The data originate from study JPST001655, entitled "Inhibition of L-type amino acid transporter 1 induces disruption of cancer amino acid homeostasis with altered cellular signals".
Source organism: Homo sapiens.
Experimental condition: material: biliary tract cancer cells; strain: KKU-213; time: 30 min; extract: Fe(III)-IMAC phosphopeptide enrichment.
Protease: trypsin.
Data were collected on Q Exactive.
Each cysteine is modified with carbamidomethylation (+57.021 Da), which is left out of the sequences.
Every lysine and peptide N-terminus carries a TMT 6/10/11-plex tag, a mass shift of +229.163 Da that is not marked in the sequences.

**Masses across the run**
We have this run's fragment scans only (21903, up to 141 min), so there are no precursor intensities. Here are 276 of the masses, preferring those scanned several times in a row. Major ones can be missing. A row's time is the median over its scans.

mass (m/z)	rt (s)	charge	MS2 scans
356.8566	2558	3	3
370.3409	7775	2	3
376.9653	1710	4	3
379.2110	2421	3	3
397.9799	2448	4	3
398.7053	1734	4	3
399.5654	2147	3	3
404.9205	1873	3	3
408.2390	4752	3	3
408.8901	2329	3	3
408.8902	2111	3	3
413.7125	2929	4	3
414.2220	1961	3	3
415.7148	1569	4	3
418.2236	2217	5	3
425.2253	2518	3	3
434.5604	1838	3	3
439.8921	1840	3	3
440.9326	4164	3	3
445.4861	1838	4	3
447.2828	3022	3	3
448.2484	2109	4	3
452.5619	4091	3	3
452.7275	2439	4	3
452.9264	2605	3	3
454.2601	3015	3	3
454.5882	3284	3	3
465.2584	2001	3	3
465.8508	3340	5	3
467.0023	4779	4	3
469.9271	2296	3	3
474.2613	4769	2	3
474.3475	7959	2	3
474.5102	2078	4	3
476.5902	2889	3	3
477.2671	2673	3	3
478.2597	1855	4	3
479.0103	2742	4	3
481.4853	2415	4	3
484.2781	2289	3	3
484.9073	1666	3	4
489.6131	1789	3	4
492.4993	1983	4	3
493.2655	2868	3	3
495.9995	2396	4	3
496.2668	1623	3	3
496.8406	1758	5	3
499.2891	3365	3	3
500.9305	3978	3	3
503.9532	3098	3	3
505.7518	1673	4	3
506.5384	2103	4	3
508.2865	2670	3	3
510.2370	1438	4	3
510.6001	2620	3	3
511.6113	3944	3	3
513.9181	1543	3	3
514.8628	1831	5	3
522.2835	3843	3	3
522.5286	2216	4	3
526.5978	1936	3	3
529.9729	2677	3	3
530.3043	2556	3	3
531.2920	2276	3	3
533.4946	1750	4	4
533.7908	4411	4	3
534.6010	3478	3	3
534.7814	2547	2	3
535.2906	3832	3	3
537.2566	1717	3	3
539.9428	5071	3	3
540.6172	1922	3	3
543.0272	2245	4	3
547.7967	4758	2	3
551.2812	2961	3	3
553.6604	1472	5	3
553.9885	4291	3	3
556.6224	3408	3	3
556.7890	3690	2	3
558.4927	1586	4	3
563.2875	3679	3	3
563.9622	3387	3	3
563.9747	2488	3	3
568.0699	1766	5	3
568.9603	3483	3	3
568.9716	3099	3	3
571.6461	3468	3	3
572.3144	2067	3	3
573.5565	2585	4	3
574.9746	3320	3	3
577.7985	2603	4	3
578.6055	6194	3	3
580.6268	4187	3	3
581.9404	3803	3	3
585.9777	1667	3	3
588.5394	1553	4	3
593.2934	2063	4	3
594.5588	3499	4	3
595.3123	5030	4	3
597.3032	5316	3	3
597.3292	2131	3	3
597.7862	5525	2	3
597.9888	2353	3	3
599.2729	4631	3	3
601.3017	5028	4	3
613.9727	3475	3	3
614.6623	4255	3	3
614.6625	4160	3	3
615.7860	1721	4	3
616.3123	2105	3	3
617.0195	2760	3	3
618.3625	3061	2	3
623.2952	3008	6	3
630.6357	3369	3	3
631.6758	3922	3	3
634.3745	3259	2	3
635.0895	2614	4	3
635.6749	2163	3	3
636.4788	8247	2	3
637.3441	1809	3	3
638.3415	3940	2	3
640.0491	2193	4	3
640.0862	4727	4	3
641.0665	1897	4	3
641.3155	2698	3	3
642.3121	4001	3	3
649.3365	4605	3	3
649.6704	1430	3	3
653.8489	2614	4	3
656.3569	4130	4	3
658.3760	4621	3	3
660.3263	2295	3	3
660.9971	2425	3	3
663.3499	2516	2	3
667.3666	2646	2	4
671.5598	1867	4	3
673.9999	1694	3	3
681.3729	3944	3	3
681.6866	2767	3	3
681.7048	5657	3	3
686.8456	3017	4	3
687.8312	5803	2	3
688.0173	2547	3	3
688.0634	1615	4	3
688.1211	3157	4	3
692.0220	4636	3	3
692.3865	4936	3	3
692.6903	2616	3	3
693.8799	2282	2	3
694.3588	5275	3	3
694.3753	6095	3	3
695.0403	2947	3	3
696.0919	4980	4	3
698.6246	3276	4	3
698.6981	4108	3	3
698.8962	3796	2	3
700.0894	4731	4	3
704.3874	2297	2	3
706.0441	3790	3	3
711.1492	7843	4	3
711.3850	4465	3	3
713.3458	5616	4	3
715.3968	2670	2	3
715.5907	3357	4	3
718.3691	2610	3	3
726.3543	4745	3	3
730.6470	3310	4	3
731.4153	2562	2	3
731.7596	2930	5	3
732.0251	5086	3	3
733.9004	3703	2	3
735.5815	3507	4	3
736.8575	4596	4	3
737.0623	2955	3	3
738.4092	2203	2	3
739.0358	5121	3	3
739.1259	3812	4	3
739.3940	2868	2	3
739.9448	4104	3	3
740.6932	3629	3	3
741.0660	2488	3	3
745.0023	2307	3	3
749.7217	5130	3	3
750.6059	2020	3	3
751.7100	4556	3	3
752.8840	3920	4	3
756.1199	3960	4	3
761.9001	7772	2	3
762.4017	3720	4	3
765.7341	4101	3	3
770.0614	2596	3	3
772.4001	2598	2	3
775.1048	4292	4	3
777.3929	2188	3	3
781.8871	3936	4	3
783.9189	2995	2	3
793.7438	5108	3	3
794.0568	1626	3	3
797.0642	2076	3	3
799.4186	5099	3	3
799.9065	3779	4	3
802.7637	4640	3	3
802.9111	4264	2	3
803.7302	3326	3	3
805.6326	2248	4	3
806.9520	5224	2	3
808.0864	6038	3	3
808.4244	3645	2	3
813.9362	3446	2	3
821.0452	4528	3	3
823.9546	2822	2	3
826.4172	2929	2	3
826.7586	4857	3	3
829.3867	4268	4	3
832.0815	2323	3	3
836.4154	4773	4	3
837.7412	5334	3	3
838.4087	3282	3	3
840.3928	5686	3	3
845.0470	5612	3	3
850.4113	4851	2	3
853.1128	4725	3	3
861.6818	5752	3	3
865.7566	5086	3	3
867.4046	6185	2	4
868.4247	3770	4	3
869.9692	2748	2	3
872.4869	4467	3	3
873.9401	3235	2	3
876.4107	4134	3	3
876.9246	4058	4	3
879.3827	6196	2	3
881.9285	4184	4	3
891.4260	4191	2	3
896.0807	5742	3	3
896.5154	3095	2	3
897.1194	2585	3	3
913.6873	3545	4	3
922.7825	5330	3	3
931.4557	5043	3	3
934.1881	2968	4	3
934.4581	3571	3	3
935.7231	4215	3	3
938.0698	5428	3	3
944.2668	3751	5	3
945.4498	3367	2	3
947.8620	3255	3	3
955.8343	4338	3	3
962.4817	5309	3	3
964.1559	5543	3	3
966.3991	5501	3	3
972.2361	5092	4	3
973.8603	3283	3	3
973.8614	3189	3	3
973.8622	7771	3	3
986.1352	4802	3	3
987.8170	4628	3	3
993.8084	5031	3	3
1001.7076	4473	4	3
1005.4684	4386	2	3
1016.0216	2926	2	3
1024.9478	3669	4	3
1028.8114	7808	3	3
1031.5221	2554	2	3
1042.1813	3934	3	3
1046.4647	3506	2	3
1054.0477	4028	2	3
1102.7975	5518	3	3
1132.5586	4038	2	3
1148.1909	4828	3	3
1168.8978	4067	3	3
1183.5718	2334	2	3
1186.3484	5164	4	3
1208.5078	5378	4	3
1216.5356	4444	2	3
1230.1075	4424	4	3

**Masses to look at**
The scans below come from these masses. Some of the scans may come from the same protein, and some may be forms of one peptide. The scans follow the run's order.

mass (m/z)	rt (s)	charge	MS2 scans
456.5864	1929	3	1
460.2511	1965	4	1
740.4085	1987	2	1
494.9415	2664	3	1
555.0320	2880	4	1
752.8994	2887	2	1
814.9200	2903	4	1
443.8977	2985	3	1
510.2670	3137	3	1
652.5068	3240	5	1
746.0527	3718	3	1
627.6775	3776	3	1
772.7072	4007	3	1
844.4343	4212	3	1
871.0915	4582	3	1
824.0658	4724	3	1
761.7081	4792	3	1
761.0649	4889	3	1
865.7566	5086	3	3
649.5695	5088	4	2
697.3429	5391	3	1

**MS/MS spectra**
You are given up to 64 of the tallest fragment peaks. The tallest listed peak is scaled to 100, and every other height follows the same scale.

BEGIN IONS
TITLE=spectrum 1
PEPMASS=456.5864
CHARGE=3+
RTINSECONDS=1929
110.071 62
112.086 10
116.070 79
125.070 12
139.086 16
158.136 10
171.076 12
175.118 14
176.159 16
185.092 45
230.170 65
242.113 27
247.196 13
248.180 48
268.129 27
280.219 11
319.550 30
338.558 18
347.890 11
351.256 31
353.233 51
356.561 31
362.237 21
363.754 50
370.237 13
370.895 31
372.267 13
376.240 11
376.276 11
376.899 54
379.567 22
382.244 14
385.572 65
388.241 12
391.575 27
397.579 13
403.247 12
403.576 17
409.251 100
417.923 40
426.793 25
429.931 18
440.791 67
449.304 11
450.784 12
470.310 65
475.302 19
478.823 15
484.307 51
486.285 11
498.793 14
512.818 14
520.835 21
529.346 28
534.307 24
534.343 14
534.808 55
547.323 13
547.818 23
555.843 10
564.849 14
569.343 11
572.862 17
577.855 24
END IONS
Likeliest peptide: KRPGSTS(+79.97)P - 65% or KRPGST(+79.97)SP - 20% or KRPGS(+79.97)TSP - 15%
The doubt is over which residue is modified.
Source protein: WD repeat-containing protein 74 (WDR74, Q6RFH5)
Labelled peaks (top candidate):
mz,ion
112.09,imm. R-NH3
116.07,y1
185.09,y2-H3PO4
230.17,tag ion
242.11,int PGS
363.75,b2-NH3 2+
372.27,b2 2+
440.79,b4-NH3 2+
449.30,b4 2+
484.31,b5-NH3 2+
534.34,b6-H2O 2+
577.86,b7-H3PO4 2+

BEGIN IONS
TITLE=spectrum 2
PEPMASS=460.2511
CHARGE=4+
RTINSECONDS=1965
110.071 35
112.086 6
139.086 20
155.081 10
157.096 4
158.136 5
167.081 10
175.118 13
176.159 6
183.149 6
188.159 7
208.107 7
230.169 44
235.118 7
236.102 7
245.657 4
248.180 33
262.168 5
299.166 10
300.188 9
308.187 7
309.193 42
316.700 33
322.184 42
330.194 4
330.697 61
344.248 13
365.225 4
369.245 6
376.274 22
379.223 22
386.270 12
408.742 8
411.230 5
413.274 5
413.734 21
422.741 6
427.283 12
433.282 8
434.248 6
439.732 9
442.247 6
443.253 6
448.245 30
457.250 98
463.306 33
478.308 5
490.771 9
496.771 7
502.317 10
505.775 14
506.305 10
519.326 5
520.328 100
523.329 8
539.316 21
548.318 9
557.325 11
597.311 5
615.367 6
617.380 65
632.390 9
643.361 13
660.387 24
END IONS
Likeliest peptide: RHHPSS(+79.97)PLPGSK - 60% or RHHPS(+79.97)SPLPGSK - 40%
The doubt is over which residue is modified.
Source protein: KAT8 regulatory NSL complex subunit 3 (KANSL3, Q9P2N6)
Labelled peaks (top candidate):
mz,ion
110.07,imm. H
112.09,imm. R-NH3
155.08,int PG
230.17,tag ion
235.12,int HP
262.17,b2 2+
300.19,y4-H2O 2+
309.19,y4 2+
322.18,b3-NH3 2+
330.70,b3 2+
376.27,y1
379.22,b4 2+
386.27,b1
413.73,b5-H2O 2+
422.74,b5 2+
457.25,b6-H3PO4 2+
463.31,y2
502.32,y3-H2O
505.78,b7-H3PO4 2+
506.31,b2-NH3
520.33,y3
523.33,b2
617.38,y4
632.39,a3
643.36,b3-NH3
660.39,b3

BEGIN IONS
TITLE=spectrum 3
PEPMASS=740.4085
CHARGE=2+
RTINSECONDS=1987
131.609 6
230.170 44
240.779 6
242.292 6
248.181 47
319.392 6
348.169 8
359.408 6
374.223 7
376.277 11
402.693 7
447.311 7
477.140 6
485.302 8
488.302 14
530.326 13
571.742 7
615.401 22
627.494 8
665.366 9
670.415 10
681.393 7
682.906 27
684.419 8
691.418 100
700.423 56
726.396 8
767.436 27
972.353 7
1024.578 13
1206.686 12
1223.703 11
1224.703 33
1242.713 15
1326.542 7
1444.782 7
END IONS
Likeliest peptide: GSRPAS(+79.97)PAAK - 99%
Source protein: KAT8 regulatory NSL complex subunit 3 (KANSL3, Q9P2N6)
Labelled peaks:
mz,ion
230.17,tag ion
374.22,b2
376.28,y1
447.31,y2
530.33,b3
615.40,y4
681.39,b5-NH3
684.42,y5-H3PO4
691.42,prec-H3PO4 2+
767.44,b6-H3PO4

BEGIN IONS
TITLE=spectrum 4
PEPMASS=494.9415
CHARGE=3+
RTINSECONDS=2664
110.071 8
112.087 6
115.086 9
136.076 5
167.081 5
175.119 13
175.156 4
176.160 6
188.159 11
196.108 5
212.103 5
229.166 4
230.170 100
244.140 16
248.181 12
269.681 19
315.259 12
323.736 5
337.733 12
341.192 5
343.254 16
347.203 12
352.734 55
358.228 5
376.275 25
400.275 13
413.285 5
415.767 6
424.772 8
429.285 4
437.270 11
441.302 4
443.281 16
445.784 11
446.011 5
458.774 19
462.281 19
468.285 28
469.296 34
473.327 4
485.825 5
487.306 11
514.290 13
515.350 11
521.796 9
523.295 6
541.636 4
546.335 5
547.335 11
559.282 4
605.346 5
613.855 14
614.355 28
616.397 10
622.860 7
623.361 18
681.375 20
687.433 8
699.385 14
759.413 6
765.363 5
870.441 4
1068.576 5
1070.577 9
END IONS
Likeliest peptide: LGS(+79.97)PDATRK - 99%
Source protein: Regulator of G-protein signaling 14 (RGS14, O43566)
Labelled peaks:
mz,ion
112.09,imm. R-NH3
230.17,tag ion
315.26,a1
343.25,b1
352.73,y4 2+
376.28,y1
400.28,b2
458.77,y6 2+
462.28,prec-H3PO4 3+
469.30,b3-H3PO4
515.35,y2-NH3
521.80,y8-H3PO4 2+
616.40,y3-NH3
681.38,b5-H3PO4
687.43,y4-NH3

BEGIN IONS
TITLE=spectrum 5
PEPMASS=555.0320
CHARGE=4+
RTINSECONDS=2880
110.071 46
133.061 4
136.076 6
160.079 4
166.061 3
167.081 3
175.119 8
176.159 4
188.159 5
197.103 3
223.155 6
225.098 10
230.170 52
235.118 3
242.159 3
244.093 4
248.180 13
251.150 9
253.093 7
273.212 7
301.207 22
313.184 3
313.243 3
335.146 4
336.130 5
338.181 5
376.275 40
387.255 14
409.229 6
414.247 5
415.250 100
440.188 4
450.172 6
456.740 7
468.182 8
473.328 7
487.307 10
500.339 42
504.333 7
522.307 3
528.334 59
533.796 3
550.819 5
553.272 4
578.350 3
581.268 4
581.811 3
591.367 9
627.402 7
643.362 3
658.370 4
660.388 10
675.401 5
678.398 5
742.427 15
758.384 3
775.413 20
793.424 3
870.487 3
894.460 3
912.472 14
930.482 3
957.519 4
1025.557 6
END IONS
Likeliest peptide: ANIVDQSHLHDS(+79.97)SQK - 95%
Source protein: Phosphoinositide 3-kinase regulatory subunit 4 (PIK3R4, Q99570)
Labelled peaks:
mz,ion
110.07,imm. H
197.10,int SH-CO
223.16,int HL-CO
225.10,int SH
230.17,tag ion
244.09,int DQ
251.15,int HL
253.09,int HD
273.21,a1
301.21,b1
338.18,int SHL
376.28,y1
387.26,a2
415.25,b2
456.74,y6-H3PO4 2+
468.18,int DQSH
487.31,y2-NH3
500.34,a3
504.33,y2
528.33,b3
581.81,y8-H3PO4 2+
591.37,y3
627.40,b4
660.39,y4-H3PO4
742.43,b5
775.41,y5-H3PO4
870.49,b6
912.47,y6-H3PO4
957.52,b7
1025.56,y7-H3PO4

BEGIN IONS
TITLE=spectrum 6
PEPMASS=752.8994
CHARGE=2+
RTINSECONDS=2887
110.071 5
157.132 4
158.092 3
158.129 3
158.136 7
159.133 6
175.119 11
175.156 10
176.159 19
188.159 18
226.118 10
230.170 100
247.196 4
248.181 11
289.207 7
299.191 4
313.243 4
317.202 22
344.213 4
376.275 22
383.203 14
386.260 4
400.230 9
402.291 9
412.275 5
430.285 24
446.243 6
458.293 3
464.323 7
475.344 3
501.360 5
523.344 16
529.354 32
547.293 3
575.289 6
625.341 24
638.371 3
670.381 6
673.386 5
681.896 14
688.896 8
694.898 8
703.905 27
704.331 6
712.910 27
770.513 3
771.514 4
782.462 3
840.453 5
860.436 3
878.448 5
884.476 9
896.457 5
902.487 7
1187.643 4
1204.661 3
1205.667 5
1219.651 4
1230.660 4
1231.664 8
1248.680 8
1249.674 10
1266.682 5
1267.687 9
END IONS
Likeliest peptide: NRT(+79.97)SVDFK - 50% or NRTS(+79.97)VDFK - 40%
The doubt is over which residue is modified.
Source protein: Cytosolic purine 5'-nucleotidase (NT5C2, P49902)
Labelled peaks (top candidate):
mz,ion
230.17,tag ion
344.21,b1
376.28,y1
523.34,y2
638.37,y3
670.38,b4-H3PO4
703.91,prec-H3PO4 2+
884.48,b6-H3PO4

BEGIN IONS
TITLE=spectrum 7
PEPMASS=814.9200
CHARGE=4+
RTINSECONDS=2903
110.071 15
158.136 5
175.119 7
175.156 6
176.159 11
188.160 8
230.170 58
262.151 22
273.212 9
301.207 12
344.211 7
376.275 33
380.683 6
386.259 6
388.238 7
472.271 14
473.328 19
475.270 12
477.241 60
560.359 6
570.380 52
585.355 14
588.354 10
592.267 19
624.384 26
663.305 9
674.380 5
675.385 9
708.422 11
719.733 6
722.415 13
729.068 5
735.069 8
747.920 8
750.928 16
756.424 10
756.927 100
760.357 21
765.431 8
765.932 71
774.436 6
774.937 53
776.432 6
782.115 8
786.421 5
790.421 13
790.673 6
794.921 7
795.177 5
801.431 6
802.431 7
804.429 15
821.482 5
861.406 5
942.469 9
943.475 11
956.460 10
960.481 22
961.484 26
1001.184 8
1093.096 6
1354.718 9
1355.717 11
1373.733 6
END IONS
Likeliest peptide: no peptide assigned

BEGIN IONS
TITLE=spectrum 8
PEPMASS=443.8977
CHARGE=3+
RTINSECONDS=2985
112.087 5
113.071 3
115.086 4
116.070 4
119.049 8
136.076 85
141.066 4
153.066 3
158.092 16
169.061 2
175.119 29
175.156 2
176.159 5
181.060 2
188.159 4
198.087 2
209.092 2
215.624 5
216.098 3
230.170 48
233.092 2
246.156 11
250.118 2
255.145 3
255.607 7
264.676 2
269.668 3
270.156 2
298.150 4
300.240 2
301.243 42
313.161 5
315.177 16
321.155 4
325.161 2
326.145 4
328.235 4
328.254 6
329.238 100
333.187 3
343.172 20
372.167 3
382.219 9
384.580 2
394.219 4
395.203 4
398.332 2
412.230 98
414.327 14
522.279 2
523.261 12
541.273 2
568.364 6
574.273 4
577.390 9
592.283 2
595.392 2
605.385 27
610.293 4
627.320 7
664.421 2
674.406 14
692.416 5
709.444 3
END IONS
Likeliest peptide: VIYSQPS(+79.97)AR - 70% or VIYS(+79.97)QPSAR - 25%
The doubt is over which residue is modified.
Source protein: Junctional adhesion molecule A (F11R, Q9Y624)
Labelled peaks (top candidate):
mz,ion
112.09,imm. R-NH3
136.08,imm. Y
158.09,y1-NH3
175.12,y1
198.09,int SQ-H2O
216.10,int SQ
230.17,tag ion
246.16,y2
255.61,y4 2+
301.24,a1
315.18,y3-H3PO4
329.24,b1
412.23,y4-H3PO4
414.33,a2
577.39,a3
605.39,b3
627.32,y6-H3PO4
664.42,a4
674.41,b4-H2O
692.42,b4

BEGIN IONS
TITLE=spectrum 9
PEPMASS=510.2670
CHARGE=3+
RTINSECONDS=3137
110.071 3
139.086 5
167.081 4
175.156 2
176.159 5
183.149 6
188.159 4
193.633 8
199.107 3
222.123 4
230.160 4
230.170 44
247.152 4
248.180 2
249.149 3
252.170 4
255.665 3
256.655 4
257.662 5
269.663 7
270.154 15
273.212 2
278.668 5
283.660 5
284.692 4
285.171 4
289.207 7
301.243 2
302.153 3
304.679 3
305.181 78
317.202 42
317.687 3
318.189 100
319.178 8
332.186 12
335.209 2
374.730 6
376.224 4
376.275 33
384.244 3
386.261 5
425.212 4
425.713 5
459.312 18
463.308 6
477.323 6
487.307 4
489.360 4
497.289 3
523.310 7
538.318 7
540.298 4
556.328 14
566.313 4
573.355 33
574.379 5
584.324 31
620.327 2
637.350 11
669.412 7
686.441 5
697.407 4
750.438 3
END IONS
Likeliest peptide: SPTS(+79.97)PLNM(+15.99)K - 70% or SPT(+79.97)SPLNM(+15.99)K - 30%
The doubt is over which residue is modified.
Source protein: SWI/SNF-related matrix-associated actin-dependent regulator of chromatin subfamily A member 1 (SMARCA1, P28370)
Labelled peaks (top candidate):
mz,ion
230.17,tag ion
289.21,a1
317.20,b1
319.18,y3 2+
376.28,y1
386.26,a2
459.31,y2-CH4SO
487.31,a3
497.29,b3-H2O
523.31,y2
573.36,y3-CH4SO
584.32,b4-H3PO4
620.33,y3-NH3
637.35,y3
686.44,y4-CH4SO
750.44,y4

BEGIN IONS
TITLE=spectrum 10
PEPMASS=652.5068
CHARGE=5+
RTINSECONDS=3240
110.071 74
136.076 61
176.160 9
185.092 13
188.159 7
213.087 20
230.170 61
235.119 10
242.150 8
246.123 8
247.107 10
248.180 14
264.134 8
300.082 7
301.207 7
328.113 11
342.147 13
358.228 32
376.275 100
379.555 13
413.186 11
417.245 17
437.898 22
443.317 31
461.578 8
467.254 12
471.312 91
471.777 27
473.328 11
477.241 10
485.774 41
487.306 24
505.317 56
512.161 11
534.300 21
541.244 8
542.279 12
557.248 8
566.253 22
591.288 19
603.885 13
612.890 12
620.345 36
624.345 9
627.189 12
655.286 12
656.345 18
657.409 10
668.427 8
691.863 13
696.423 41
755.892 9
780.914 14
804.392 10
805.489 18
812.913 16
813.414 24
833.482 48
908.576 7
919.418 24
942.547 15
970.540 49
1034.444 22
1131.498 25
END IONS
Likeliest peptide: none found

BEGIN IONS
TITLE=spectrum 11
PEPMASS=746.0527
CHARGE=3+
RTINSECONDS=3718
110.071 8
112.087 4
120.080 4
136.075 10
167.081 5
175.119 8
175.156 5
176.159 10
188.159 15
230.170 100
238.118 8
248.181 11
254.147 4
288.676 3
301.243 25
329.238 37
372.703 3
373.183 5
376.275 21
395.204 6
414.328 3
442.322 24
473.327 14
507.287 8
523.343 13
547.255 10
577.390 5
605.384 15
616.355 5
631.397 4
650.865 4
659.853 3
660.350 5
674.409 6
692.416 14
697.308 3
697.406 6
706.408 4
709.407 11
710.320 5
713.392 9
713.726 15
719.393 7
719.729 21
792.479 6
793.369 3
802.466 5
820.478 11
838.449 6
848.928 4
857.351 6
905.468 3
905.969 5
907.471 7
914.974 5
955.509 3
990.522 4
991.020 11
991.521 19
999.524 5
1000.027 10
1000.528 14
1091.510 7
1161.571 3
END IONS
Likeliest peptide: VIYSQPSARS(+79.97)EGEFK - 95%
Source protein: Junctional adhesion molecule A (F11R, Q9Y624)
Labelled peaks:
mz,ion
112.09,imm. R-NH3
120.08,imm. F
136.08,imm. Y
230.17,tag ion
301.24,a1
329.24,b1
376.28,y1
414.33,a2
442.32,b2
523.34,y2
577.39,a3
605.38,b3
616.36,b9 2+
650.87,b10-H3PO4 2+
659.85,y10-H3PO4 2+
674.41,b4-H2O
692.42,b4
709.41,y4
713.39,prec-H3PO4 3+
713.73,prec-H3PO4 3+ 13C
792.48,a5
802.47,b5-H2O
820.48,b5
838.45,y5
848.93,y13-H3PO4 2+
905.47,y14-H3PO4 2+
905.97,y14-H3PO4 2+ 13C
907.47,y6-H3PO4

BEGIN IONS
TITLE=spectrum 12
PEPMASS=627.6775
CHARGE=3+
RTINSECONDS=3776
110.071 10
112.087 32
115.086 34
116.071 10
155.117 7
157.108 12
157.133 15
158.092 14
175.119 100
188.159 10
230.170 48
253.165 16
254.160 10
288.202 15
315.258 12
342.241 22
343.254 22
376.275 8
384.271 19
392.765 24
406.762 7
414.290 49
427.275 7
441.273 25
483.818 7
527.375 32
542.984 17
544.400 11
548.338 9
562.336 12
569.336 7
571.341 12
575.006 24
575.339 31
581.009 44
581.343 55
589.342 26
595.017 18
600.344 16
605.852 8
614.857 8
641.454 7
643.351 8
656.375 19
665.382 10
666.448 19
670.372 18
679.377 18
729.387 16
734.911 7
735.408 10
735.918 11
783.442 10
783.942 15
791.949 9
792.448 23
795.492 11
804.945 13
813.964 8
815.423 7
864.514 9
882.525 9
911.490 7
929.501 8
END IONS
Likeliest peptide: LAIRES(+79.97)IESEIRR - 95%
Source protein: Transitional endoplasmic reticulum ATPase (VCP, P55072)
Labelled peaks:
mz,ion
112.09,imm. R-NH3
157.11,y1-H2O
158.09,y1-NH3
175.12,y1
230.17,tag ion
315.26,a1
342.24,b4 2+
343.25,b1
406.76,b5 2+
414.29,b2
427.28,y3-NH3
441.27,b6-H3PO4 2+
527.38,b3
562.34,b8-H3PO4 2+
595.02,prec-H3PO4 3+
605.85,b9-H3PO4 2+
643.35,y5-NH3
666.45,b4-NH3
670.37,b10-H3PO4 2+
795.49,b5-NH3

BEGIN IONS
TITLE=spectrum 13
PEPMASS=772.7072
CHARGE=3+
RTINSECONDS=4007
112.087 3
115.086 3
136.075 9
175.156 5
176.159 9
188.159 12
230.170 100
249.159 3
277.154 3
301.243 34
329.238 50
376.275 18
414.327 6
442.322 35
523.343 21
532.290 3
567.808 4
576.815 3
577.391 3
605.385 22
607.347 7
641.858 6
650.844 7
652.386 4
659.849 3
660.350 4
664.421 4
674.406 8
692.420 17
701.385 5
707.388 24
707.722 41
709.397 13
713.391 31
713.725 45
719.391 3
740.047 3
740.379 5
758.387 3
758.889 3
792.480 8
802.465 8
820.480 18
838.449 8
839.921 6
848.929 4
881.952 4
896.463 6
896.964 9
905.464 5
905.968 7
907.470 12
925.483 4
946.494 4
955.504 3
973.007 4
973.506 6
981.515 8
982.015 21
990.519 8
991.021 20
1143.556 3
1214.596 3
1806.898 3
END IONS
Against scan 11, the neutral mass is about 79.96 Da heavier. Recurring here: that scan's b1, b2, b3, b4, b5, y1, y2 and y5.
Likeliest peptide: VIYSQPS(+79.97)ARS(+79.97)EGEFK - 95%
Source protein: Junctional adhesion molecule A (F11R, Q9Y624)
Labelled peaks:
mz,ion
112.09,imm. R-NH3
136.08,imm. Y
230.17,tag ion
249.16,int IY-CO
277.15,int IY
301.24,a1
329.24,b1
376.28,y1
414.33,a2
442.32,b2
523.34,y2
532.29,y7-H3PO4 2+
567.81,y8-H3PO4 2+
577.39,a3
605.39,b3
607.35,b9-H3PO4 2+
652.39,y3
664.42,a4
674.41,b4-H2O
692.42,b4
740.05,prec-H3PO4 3+
740.38,prec-H3PO4 3+ 13C
792.48,a5
802.47,b5-H2O
820.48,b5
838.45,y5
907.47,y6-H3PO4

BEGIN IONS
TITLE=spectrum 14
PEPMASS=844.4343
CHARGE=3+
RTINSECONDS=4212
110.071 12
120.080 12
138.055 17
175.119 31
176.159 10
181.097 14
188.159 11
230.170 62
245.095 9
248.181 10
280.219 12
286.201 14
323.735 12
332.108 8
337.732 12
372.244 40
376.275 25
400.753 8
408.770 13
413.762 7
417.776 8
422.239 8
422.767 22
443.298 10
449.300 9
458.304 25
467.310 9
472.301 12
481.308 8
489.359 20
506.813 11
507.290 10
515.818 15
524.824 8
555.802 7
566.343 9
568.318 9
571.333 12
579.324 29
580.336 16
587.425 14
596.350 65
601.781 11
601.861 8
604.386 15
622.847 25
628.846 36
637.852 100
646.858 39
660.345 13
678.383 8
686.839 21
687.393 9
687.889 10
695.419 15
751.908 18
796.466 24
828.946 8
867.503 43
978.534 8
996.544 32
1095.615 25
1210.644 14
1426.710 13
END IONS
Likeliest peptide: KSS(+79.97)TVSEDVEATVPM(+15.99)LQR - 90% or KSST(+79.97)VSEDVEATVPM(+15.99)LQR - 5%
The doubt is over which residue is modified.
Source protein: Volume-regulated anion channel subunit LRRC8A (LRRC8A, Q8IWT6)
Labelled peaks (top candidate):
mz,ion
175.12,y1
230.17,tag ion
332.11,int SED
337.73,b2 2+
372.24,b3-H3PO4 2+
422.77,b4-H3PO4 2+
472.30,b5-H3PO4 2+
515.82,b6-H3PO4 2+
555.80,b6-H2O 2+
580.34,b7-H3PO4 2+
587.43,b1
596.35,y5-CH4SO
637.85,b8-H3PO4 2+
660.35,y5
686.84,b8 2+
695.42,y6-CH4SO
751.91,b10-H3PO4 2+
796.47,y7-CH4SO
867.50,y8-CH4SO
996.54,y9-CH4SO
1095.62,y10-CH4SO
1210.64,y11-CH4SO
1426.71,y13-CH4SO

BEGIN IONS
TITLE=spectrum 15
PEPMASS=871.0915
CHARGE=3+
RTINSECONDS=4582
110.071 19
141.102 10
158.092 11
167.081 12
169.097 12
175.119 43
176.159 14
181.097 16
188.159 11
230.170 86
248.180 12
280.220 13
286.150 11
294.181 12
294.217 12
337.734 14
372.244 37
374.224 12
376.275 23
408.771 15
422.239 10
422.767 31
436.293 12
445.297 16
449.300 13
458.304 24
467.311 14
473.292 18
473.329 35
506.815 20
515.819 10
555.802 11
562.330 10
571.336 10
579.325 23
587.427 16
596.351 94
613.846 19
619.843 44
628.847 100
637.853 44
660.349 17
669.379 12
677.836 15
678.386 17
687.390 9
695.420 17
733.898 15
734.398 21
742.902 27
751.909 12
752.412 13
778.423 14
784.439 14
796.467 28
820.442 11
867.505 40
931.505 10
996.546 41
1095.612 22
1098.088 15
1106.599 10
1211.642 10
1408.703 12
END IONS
Against scan 14, the neutral mass is about 79.97 Da heavier. Recurring here: that scan's b1, b2 2+, y1 and y5.
Likeliest peptide: KSS(+79.97)TVSEDVEAT(+79.97)VPM(+15.99)LQR - 60% or KSS(+79.97)TVS(+79.97)EDVEATVPM(+15.99)LQR - 30%
The doubt is over which residue is modified.
Source protein: Volume-regulated anion channel subunit LRRC8A (LRRC8A, Q8IWT6)
Labelled peaks (top candidate):
mz,ion
158.09,y1-NH3
175.12,y1
230.17,tag ion
286.15,y2-NH3
294.22,b1 2+
337.73,b2 2+
372.24,b3-H3PO4 2+
422.77,b4-H3PO4 2+
515.82,b6-H3PO4 2+
555.80,b6-H2O 2+
587.43,b1
596.35,y5-CH4SO
637.85,b8-H3PO4 2+
660.35,y5
677.84,b8-H2O 2+
687.39,b9-H3PO4 2+
695.42,y6-CH4SO
751.91,b10-H3PO4 2+
752.41,b10-H3PO4 2+ 13C

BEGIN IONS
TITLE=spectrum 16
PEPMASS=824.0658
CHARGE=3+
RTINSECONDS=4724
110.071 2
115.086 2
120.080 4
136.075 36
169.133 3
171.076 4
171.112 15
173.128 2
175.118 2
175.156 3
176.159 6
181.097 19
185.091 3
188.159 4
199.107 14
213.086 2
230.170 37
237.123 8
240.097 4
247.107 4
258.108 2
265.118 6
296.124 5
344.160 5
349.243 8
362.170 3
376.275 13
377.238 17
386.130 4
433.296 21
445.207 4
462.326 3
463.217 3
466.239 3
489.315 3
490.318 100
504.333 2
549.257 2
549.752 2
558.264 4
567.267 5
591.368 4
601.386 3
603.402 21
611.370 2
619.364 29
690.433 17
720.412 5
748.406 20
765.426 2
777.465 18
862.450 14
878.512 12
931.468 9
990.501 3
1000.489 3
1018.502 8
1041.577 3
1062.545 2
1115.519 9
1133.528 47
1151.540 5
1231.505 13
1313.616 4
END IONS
Likeliest peptide: FLEENS(+79.97)SDPTYTSSLGGK - 85% or FLEENSS(+79.97)DPTYTSSLGGK - 10%
The doubt is over which residue is modified.
Source protein: Ephrin type-B receptor 4 (EPHB4, P54760)
Labelled peaks (top candidate):
mz,ion
120.08,imm. F
136.08,imm. Y
171.11,int LG
181.10,int PT-H2O
185.09,int DP-CO
199.11,int PT
213.09,int DP
230.17,tag ion
237.12,int TY-CO
247.11,int TY-H2O
265.12,int TY
344.16,int PTY-H2O
349.24,a1
362.17,int PTY
376.28,y1
377.24,b1
433.30,y2
462.33,a2
463.22,int PTYT
490.32,b2
591.37,a3
603.40,y4
619.36,b3
690.43,y5
720.41,a4
748.41,b4
777.47,y6
862.45,b5
878.51,y7
931.47,b6-H3PO4
1018.50,b7-H3PO4
1041.58,y8
1133.53,b8-H3PO4
1231.51,b8

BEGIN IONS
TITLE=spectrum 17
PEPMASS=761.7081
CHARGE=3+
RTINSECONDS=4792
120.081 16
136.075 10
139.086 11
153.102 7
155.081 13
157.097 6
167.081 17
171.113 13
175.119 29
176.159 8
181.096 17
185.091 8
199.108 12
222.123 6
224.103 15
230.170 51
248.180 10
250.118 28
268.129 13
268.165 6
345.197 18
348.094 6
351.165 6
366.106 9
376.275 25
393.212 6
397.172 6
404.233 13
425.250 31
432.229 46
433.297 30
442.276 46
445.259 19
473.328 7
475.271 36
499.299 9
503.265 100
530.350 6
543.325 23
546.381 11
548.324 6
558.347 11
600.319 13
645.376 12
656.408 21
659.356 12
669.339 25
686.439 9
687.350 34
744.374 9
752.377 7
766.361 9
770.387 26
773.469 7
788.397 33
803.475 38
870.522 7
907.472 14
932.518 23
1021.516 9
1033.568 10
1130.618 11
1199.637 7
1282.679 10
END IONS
Likeliest peptide: DSAPSTPTS(+79.97)PTEFLTPGLR - 90% or DSAPSTPT(+79.97)SPTEFLTPGLR - 5%
The doubt is over which residue is modified.
Source protein: Sacsin (SACS, Q9NZJ4)
Labelled peaks (top candidate):
mz,ion
120.08,imm. F
155.08,int PG
157.10,int PS-CO
167.08,int PS-H2O
171.11,int GL
175.12,y1
181.10,int TP-H2O
185.09,int PS
199.11,int TP
230.17,tag ion
268.17,int PGL
345.20,b1
348.09,int PTS(+79.97)-H2O
366.11,int PTS(+79.97)
404.23,a2
425.25,y4-NH3
432.23,b2
442.28,y4
475.27,a3
503.27,b3
543.33,y5
600.32,b4
656.41,y6
659.36,a5
669.34,b5-H2O
687.35,b5
770.39,b6-H2O
788.40,b6
803.48,y7
932.52,y8
1033.57,y9
1130.62,y10
1199.64,y11-H3PO4

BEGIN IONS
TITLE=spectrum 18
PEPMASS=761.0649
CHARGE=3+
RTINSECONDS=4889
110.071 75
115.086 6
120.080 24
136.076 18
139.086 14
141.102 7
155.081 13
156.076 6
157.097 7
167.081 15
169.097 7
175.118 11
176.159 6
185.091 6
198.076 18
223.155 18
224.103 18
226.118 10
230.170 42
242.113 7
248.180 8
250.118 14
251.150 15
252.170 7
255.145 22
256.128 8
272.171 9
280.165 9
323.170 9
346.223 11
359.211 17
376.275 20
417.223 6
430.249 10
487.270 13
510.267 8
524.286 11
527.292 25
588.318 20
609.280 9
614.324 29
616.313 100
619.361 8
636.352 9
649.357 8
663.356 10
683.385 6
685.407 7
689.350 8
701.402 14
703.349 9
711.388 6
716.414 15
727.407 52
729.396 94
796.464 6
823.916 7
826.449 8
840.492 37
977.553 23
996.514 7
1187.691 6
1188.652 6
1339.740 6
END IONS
Likeliest peptide: EAGELPTS(+79.97)PLHLLSPGTPR - 85% or EAGELPT(+79.97)SPLHLLSPGTPR - 10%
The doubt is over which residue is modified.
Source protein: Lethal(3)malignant brain tumor-like protein 2 (L3MBTL2, Q969R5)
Labelled peaks (top candidate):
mz,ion
110.07,imm. H
155.08,int PG
157.10,int SP-CO
167.08,int SP-H2O
175.12,y1
185.09,int SP
223.16,int LH-CO
224.10,int SPG-H2O
230.17,tag ion
242.11,int SPG
251.15,int LH
255.15,y2-NH3
256.13,int PGT
272.17,y2
359.21,b1
430.25,b2
487.27,b3
510.27,y5-NH3
527.29,y5
588.32,a4
614.32,y6
616.31,b4
701.40,a5
711.39,b5-H2O
727.41,y7
729.40,b5
826.45,b6
840.49,y8
977.55,y9
996.51,b8-H3PO4
1187.69,y11

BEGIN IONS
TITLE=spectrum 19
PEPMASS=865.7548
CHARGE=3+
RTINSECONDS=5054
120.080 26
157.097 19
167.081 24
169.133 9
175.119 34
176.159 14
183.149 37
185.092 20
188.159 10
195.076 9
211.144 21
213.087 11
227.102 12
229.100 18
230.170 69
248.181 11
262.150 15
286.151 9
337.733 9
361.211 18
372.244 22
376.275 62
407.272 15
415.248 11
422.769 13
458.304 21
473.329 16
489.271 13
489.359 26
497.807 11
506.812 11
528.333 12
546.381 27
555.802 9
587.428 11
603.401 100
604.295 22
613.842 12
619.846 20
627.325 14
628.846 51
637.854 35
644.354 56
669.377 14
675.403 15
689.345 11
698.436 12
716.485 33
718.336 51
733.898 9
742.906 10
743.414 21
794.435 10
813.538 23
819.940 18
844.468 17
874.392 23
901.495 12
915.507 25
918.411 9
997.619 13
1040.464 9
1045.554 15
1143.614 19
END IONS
Compared with scan 14, this peptide measures about 63.96 Da heavier. Shared peaks include scan 14's b1, b2 2+ and y1.
Likeliest peptide: KSS(+79.97)TVS(+79.97)EDVEATVPMLQR - 80% or KSST(+79.97)VS(+79.97)EDVEATVPMLQR - 5% or KS(+79.97)STVS(+79.97)EDVEATVPMLQR - 5% or KSS(+79.97)T(+79.97)VSEDVEATVPMLQR - 5%
The doubt is over which residue is modified.
Source protein: Volume-regulated anion channel subunit LRRC8A (LRRC8A, Q8IWT6)
Labelled peaks (top candidate):
mz,ion
175.12,y1
230.17,tag ion
286.15,y2-NH3
337.73,b2 2+
372.24,b3-H3PO4 2+
422.77,b4-H3PO4 2+
555.80,b6-H3PO4 2+
587.43,b1
627.33,y5-NH3
644.35,y5
743.41,y6
844.47,y7
915.51,y8
918.41,b12-NH3 2+
1143.61,y10

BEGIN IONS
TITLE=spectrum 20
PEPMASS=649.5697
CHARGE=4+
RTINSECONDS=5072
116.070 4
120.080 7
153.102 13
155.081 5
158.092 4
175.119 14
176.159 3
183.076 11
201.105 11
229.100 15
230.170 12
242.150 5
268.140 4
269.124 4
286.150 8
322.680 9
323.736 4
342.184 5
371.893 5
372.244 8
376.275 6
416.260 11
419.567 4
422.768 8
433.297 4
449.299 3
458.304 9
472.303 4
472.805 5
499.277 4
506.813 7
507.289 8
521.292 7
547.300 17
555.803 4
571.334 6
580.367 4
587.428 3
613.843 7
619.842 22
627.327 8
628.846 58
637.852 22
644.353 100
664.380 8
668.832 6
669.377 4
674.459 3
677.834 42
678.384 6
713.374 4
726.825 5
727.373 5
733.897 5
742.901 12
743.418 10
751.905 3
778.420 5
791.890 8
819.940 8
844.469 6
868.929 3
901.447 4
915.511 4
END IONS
Likeliest peptide: KSS(+79.97)TVS(+79.97)EDVEATVPMLQR - 80% or KS(+79.97)STVS(+79.97)EDVEATVPMLQR - 10%
The doubt is over which residue is modified.
Source protein: Volume-regulated anion channel subunit LRRC8A (LRRC8A, Q8IWT6)
Labelled peaks (top candidate):
mz,ion
158.09,y1-NH3
175.12,y1
201.11,int PM-CO
229.10,int PM
230.17,tag ion
242.15,int LQ
286.15,y2-NH3
322.68,y5 2+
342.18,int PML
372.24,b3-H3PO4 2+
416.26,y3
422.77,b4-H3PO4 2+
472.30,b5-H3PO4 2+
521.29,b5 2+
547.30,y4
555.80,b6-H3PO4 2+
587.43,b1
627.33,y5-NH3
644.35,y5
674.46,b2
677.83,b8-H3PO4 2+
726.83,b8 2+
727.37,b9-H3PO4 2+
743.42,y6
791.89,b10-H3PO4 2+
844.47,y7
915.51,y8

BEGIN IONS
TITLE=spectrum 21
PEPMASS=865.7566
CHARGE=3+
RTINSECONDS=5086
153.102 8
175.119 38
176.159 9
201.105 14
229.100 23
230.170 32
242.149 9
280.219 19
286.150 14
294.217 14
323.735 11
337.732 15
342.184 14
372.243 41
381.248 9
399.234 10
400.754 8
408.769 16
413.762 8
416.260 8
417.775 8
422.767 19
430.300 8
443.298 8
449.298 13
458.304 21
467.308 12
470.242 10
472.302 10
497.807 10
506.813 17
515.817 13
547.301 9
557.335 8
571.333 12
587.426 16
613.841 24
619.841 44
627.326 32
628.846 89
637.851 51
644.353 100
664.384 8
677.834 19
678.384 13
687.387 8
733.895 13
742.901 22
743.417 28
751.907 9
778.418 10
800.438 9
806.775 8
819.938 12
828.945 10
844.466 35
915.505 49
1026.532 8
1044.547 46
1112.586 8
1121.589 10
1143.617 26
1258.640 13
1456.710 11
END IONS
Against scan 14, this peptide measures about 63.97 Da heavier. The peaks in common include scan 14's b1, b2 2+ and y1.
Likeliest peptide: KSS(+79.97)TVS(+79.97)EDVEATVPMLQR - 70% or KSST(+79.97)VS(+79.97)EDVEATVPMLQR - 25%
The doubt is over which residue is modified.
Source protein: Volume-regulated anion channel subunit LRRC8A (LRRC8A, Q8IWT6)
Labelled peaks (top candidate):
mz,ion
175.12,y1
201.11,int PM-CO
229.10,int PM
230.17,tag ion
242.15,int LQ
286.15,y2-NH3
294.22,b1 2+
337.73,b2 2+
342.18,int PML
372.24,b3-H3PO4 2+
399.23,y3-NH3
416.26,y3
422.77,b4-H3PO4 2+
470.24,int PMLQ
472.30,b5-H3PO4 2+
547.30,y4
587.43,b1
627.33,y5-NH3
644.35,y5
677.83,b8-H3PO4 2+
743.42,y6
844.47,y7
915.51,y8
1026.53,y9-H2O
1044.55,y9
1143.62,y10
1258.64,y11
1456.71,y13-H3PO4

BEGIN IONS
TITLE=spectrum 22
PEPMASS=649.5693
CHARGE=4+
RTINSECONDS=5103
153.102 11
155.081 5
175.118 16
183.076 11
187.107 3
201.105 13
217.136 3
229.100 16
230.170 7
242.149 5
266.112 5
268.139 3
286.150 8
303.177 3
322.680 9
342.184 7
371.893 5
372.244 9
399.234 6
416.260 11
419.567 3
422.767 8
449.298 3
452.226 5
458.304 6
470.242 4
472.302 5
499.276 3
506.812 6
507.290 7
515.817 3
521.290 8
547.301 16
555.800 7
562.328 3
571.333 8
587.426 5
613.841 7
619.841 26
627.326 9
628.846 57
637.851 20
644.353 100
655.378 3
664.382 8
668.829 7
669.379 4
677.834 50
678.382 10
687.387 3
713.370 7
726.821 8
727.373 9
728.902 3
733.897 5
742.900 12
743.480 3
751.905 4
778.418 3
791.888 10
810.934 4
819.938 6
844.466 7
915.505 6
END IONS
Likeliest peptide: KSS(+79.97)TVS(+79.97)EDVEATVPMLQR - 55% or KS(+79.97)STVS(+79.97)EDVEATVPMLQR - 40%
The doubt is over which residue is modified.
Source protein: Volume-regulated anion channel subunit LRRC8A (LRRC8A, Q8IWT6)
Labelled peaks (top candidate):
mz,ion
175.12,y1
201.11,int PM-CO
229.10,int PM
230.17,tag ion
242.15,int LQ
286.15,y2-NH3
303.18,y2
322.68,y5 2+
342.18,int PML
372.24,b3-H3PO4 2+
399.23,y3-NH3
416.26,y3
422.77,b4-H3PO4 2+
470.24,int PMLQ
472.30,b5-H3PO4 2+
521.29,b5 2+
547.30,y4
555.80,b6-H3PO4 2+
587.43,b1
627.33,y5-NH3
644.35,y5
677.83,b8-H3PO4 2+
726.82,b8 2+
727.37,b9-H3PO4 2+
743.48,b3-H3PO4
791.89,b10-H3PO4 2+
844.47,y7
915.51,y8

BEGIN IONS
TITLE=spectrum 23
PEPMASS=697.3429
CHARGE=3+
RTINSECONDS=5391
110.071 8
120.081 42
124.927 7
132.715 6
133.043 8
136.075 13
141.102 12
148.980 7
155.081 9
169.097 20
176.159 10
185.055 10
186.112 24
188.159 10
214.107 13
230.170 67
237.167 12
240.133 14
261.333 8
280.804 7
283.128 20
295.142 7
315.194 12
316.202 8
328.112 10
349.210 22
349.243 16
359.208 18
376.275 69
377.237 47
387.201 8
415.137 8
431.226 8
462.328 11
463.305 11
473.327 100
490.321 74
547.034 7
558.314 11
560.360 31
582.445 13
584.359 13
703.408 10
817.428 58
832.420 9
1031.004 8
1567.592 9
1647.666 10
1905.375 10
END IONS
Likeliest peptide: FIPDDIT(+79.97)FDDEPK - 99%
Source protein: ESF1 homolog (ESF1, Q9H501)
Labelled peaks:
mz,ion
120.08,imm. F
230.17,tag ion
237.17,y2 2+
328.11,int PDD
349.24,a1
376.28,y1
377.24,b1
462.33,a2
473.33,y2
490.32,b2
584.36,y3-H2O
817.43,b5
832.42,y5

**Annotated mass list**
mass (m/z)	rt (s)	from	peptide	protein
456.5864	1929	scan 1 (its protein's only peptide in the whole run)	KRPGSTS(+79.97)P (site uncertain)	WDR74 (rests on one peptide)
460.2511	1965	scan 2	RHHPSS(+79.97)PLPGSK (site uncertain)	KANSL3
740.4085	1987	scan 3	GSRPAS(+79.97)PAAK	KANSL3
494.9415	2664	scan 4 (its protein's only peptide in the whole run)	LGS(+79.97)PDATRK	RGS14 (rests on one peptide)
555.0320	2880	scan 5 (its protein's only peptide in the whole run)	ANIVDQSHLHDS(+79.97)SQK	PIK3R4 (rests on one peptide)
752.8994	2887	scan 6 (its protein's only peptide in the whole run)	NRT(+79.97)SVDFK (site uncertain)	NT5C2 (rests on one peptide)
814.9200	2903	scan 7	unassigned	-
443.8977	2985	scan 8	VIYSQPS(+79.97)AR (site uncertain)	F11R
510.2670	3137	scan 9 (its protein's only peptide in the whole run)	SPTS(+79.97)PLNM(+15.99)K (site uncertain)	SMARCA1 (rests on one peptide)
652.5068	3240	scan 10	unassigned	-
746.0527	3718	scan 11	VIYSQPSARS(+79.97)EGEFK	F11R
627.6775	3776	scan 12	LAIRES(+79.97)IESEIRR	VCP
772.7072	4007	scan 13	VIYSQPS(+79.97)ARS(+79.97)EGEFK	F11R
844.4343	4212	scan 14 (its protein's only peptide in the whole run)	KSS(+79.97)TVSEDVEATVPM(+15.99)LQR (site uncertain)	LRRC8A (rests on one peptide)
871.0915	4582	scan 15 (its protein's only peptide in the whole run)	KSS(+79.97)TVSEDVEAT(+79.97)VPM(+15.99)LQR (site uncertain)	LRRC8A (rests on one peptide)
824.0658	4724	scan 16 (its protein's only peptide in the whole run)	FLEENS(+79.97)SDPTYTSSLGGK (site uncertain)	EPHB4 (rests on one peptide)
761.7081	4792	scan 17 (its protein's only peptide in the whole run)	DSAPSTPTS(+79.97)PTEFLTPGLR (site uncertain)	SACS (rests on one peptide)
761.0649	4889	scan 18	EAGELPTS(+79.97)PLHLLSPGTPR (site uncertain)	L3MBTL2
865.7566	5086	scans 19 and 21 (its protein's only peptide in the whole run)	KSS(+79.97)TVS(+79.97)EDVEATVPMLQR (site uncertain)	LRRC8A (rests on one peptide)
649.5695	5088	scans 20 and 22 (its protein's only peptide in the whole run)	KSS(+79.97)TVS(+79.97)EDVEATVPMLQR (site uncertain)	LRRC8A (rests on one peptide)
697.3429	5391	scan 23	FIPDDIT(+79.97)FDDEPK	ESF1

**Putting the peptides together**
- Scans 2 and 3: 2 peptides of KAT8 regulatory NSL complex subunit 3 (KANSL3, Q9P2N6). These scans cover residues 510-519 and 628-639 of its 904 residues.
- Scans 8, 11 and 13: 2 peptides of Junctional adhesion molecule A (F11R, Q9Y624). These scans cover residues 278-292 of its 299 residues.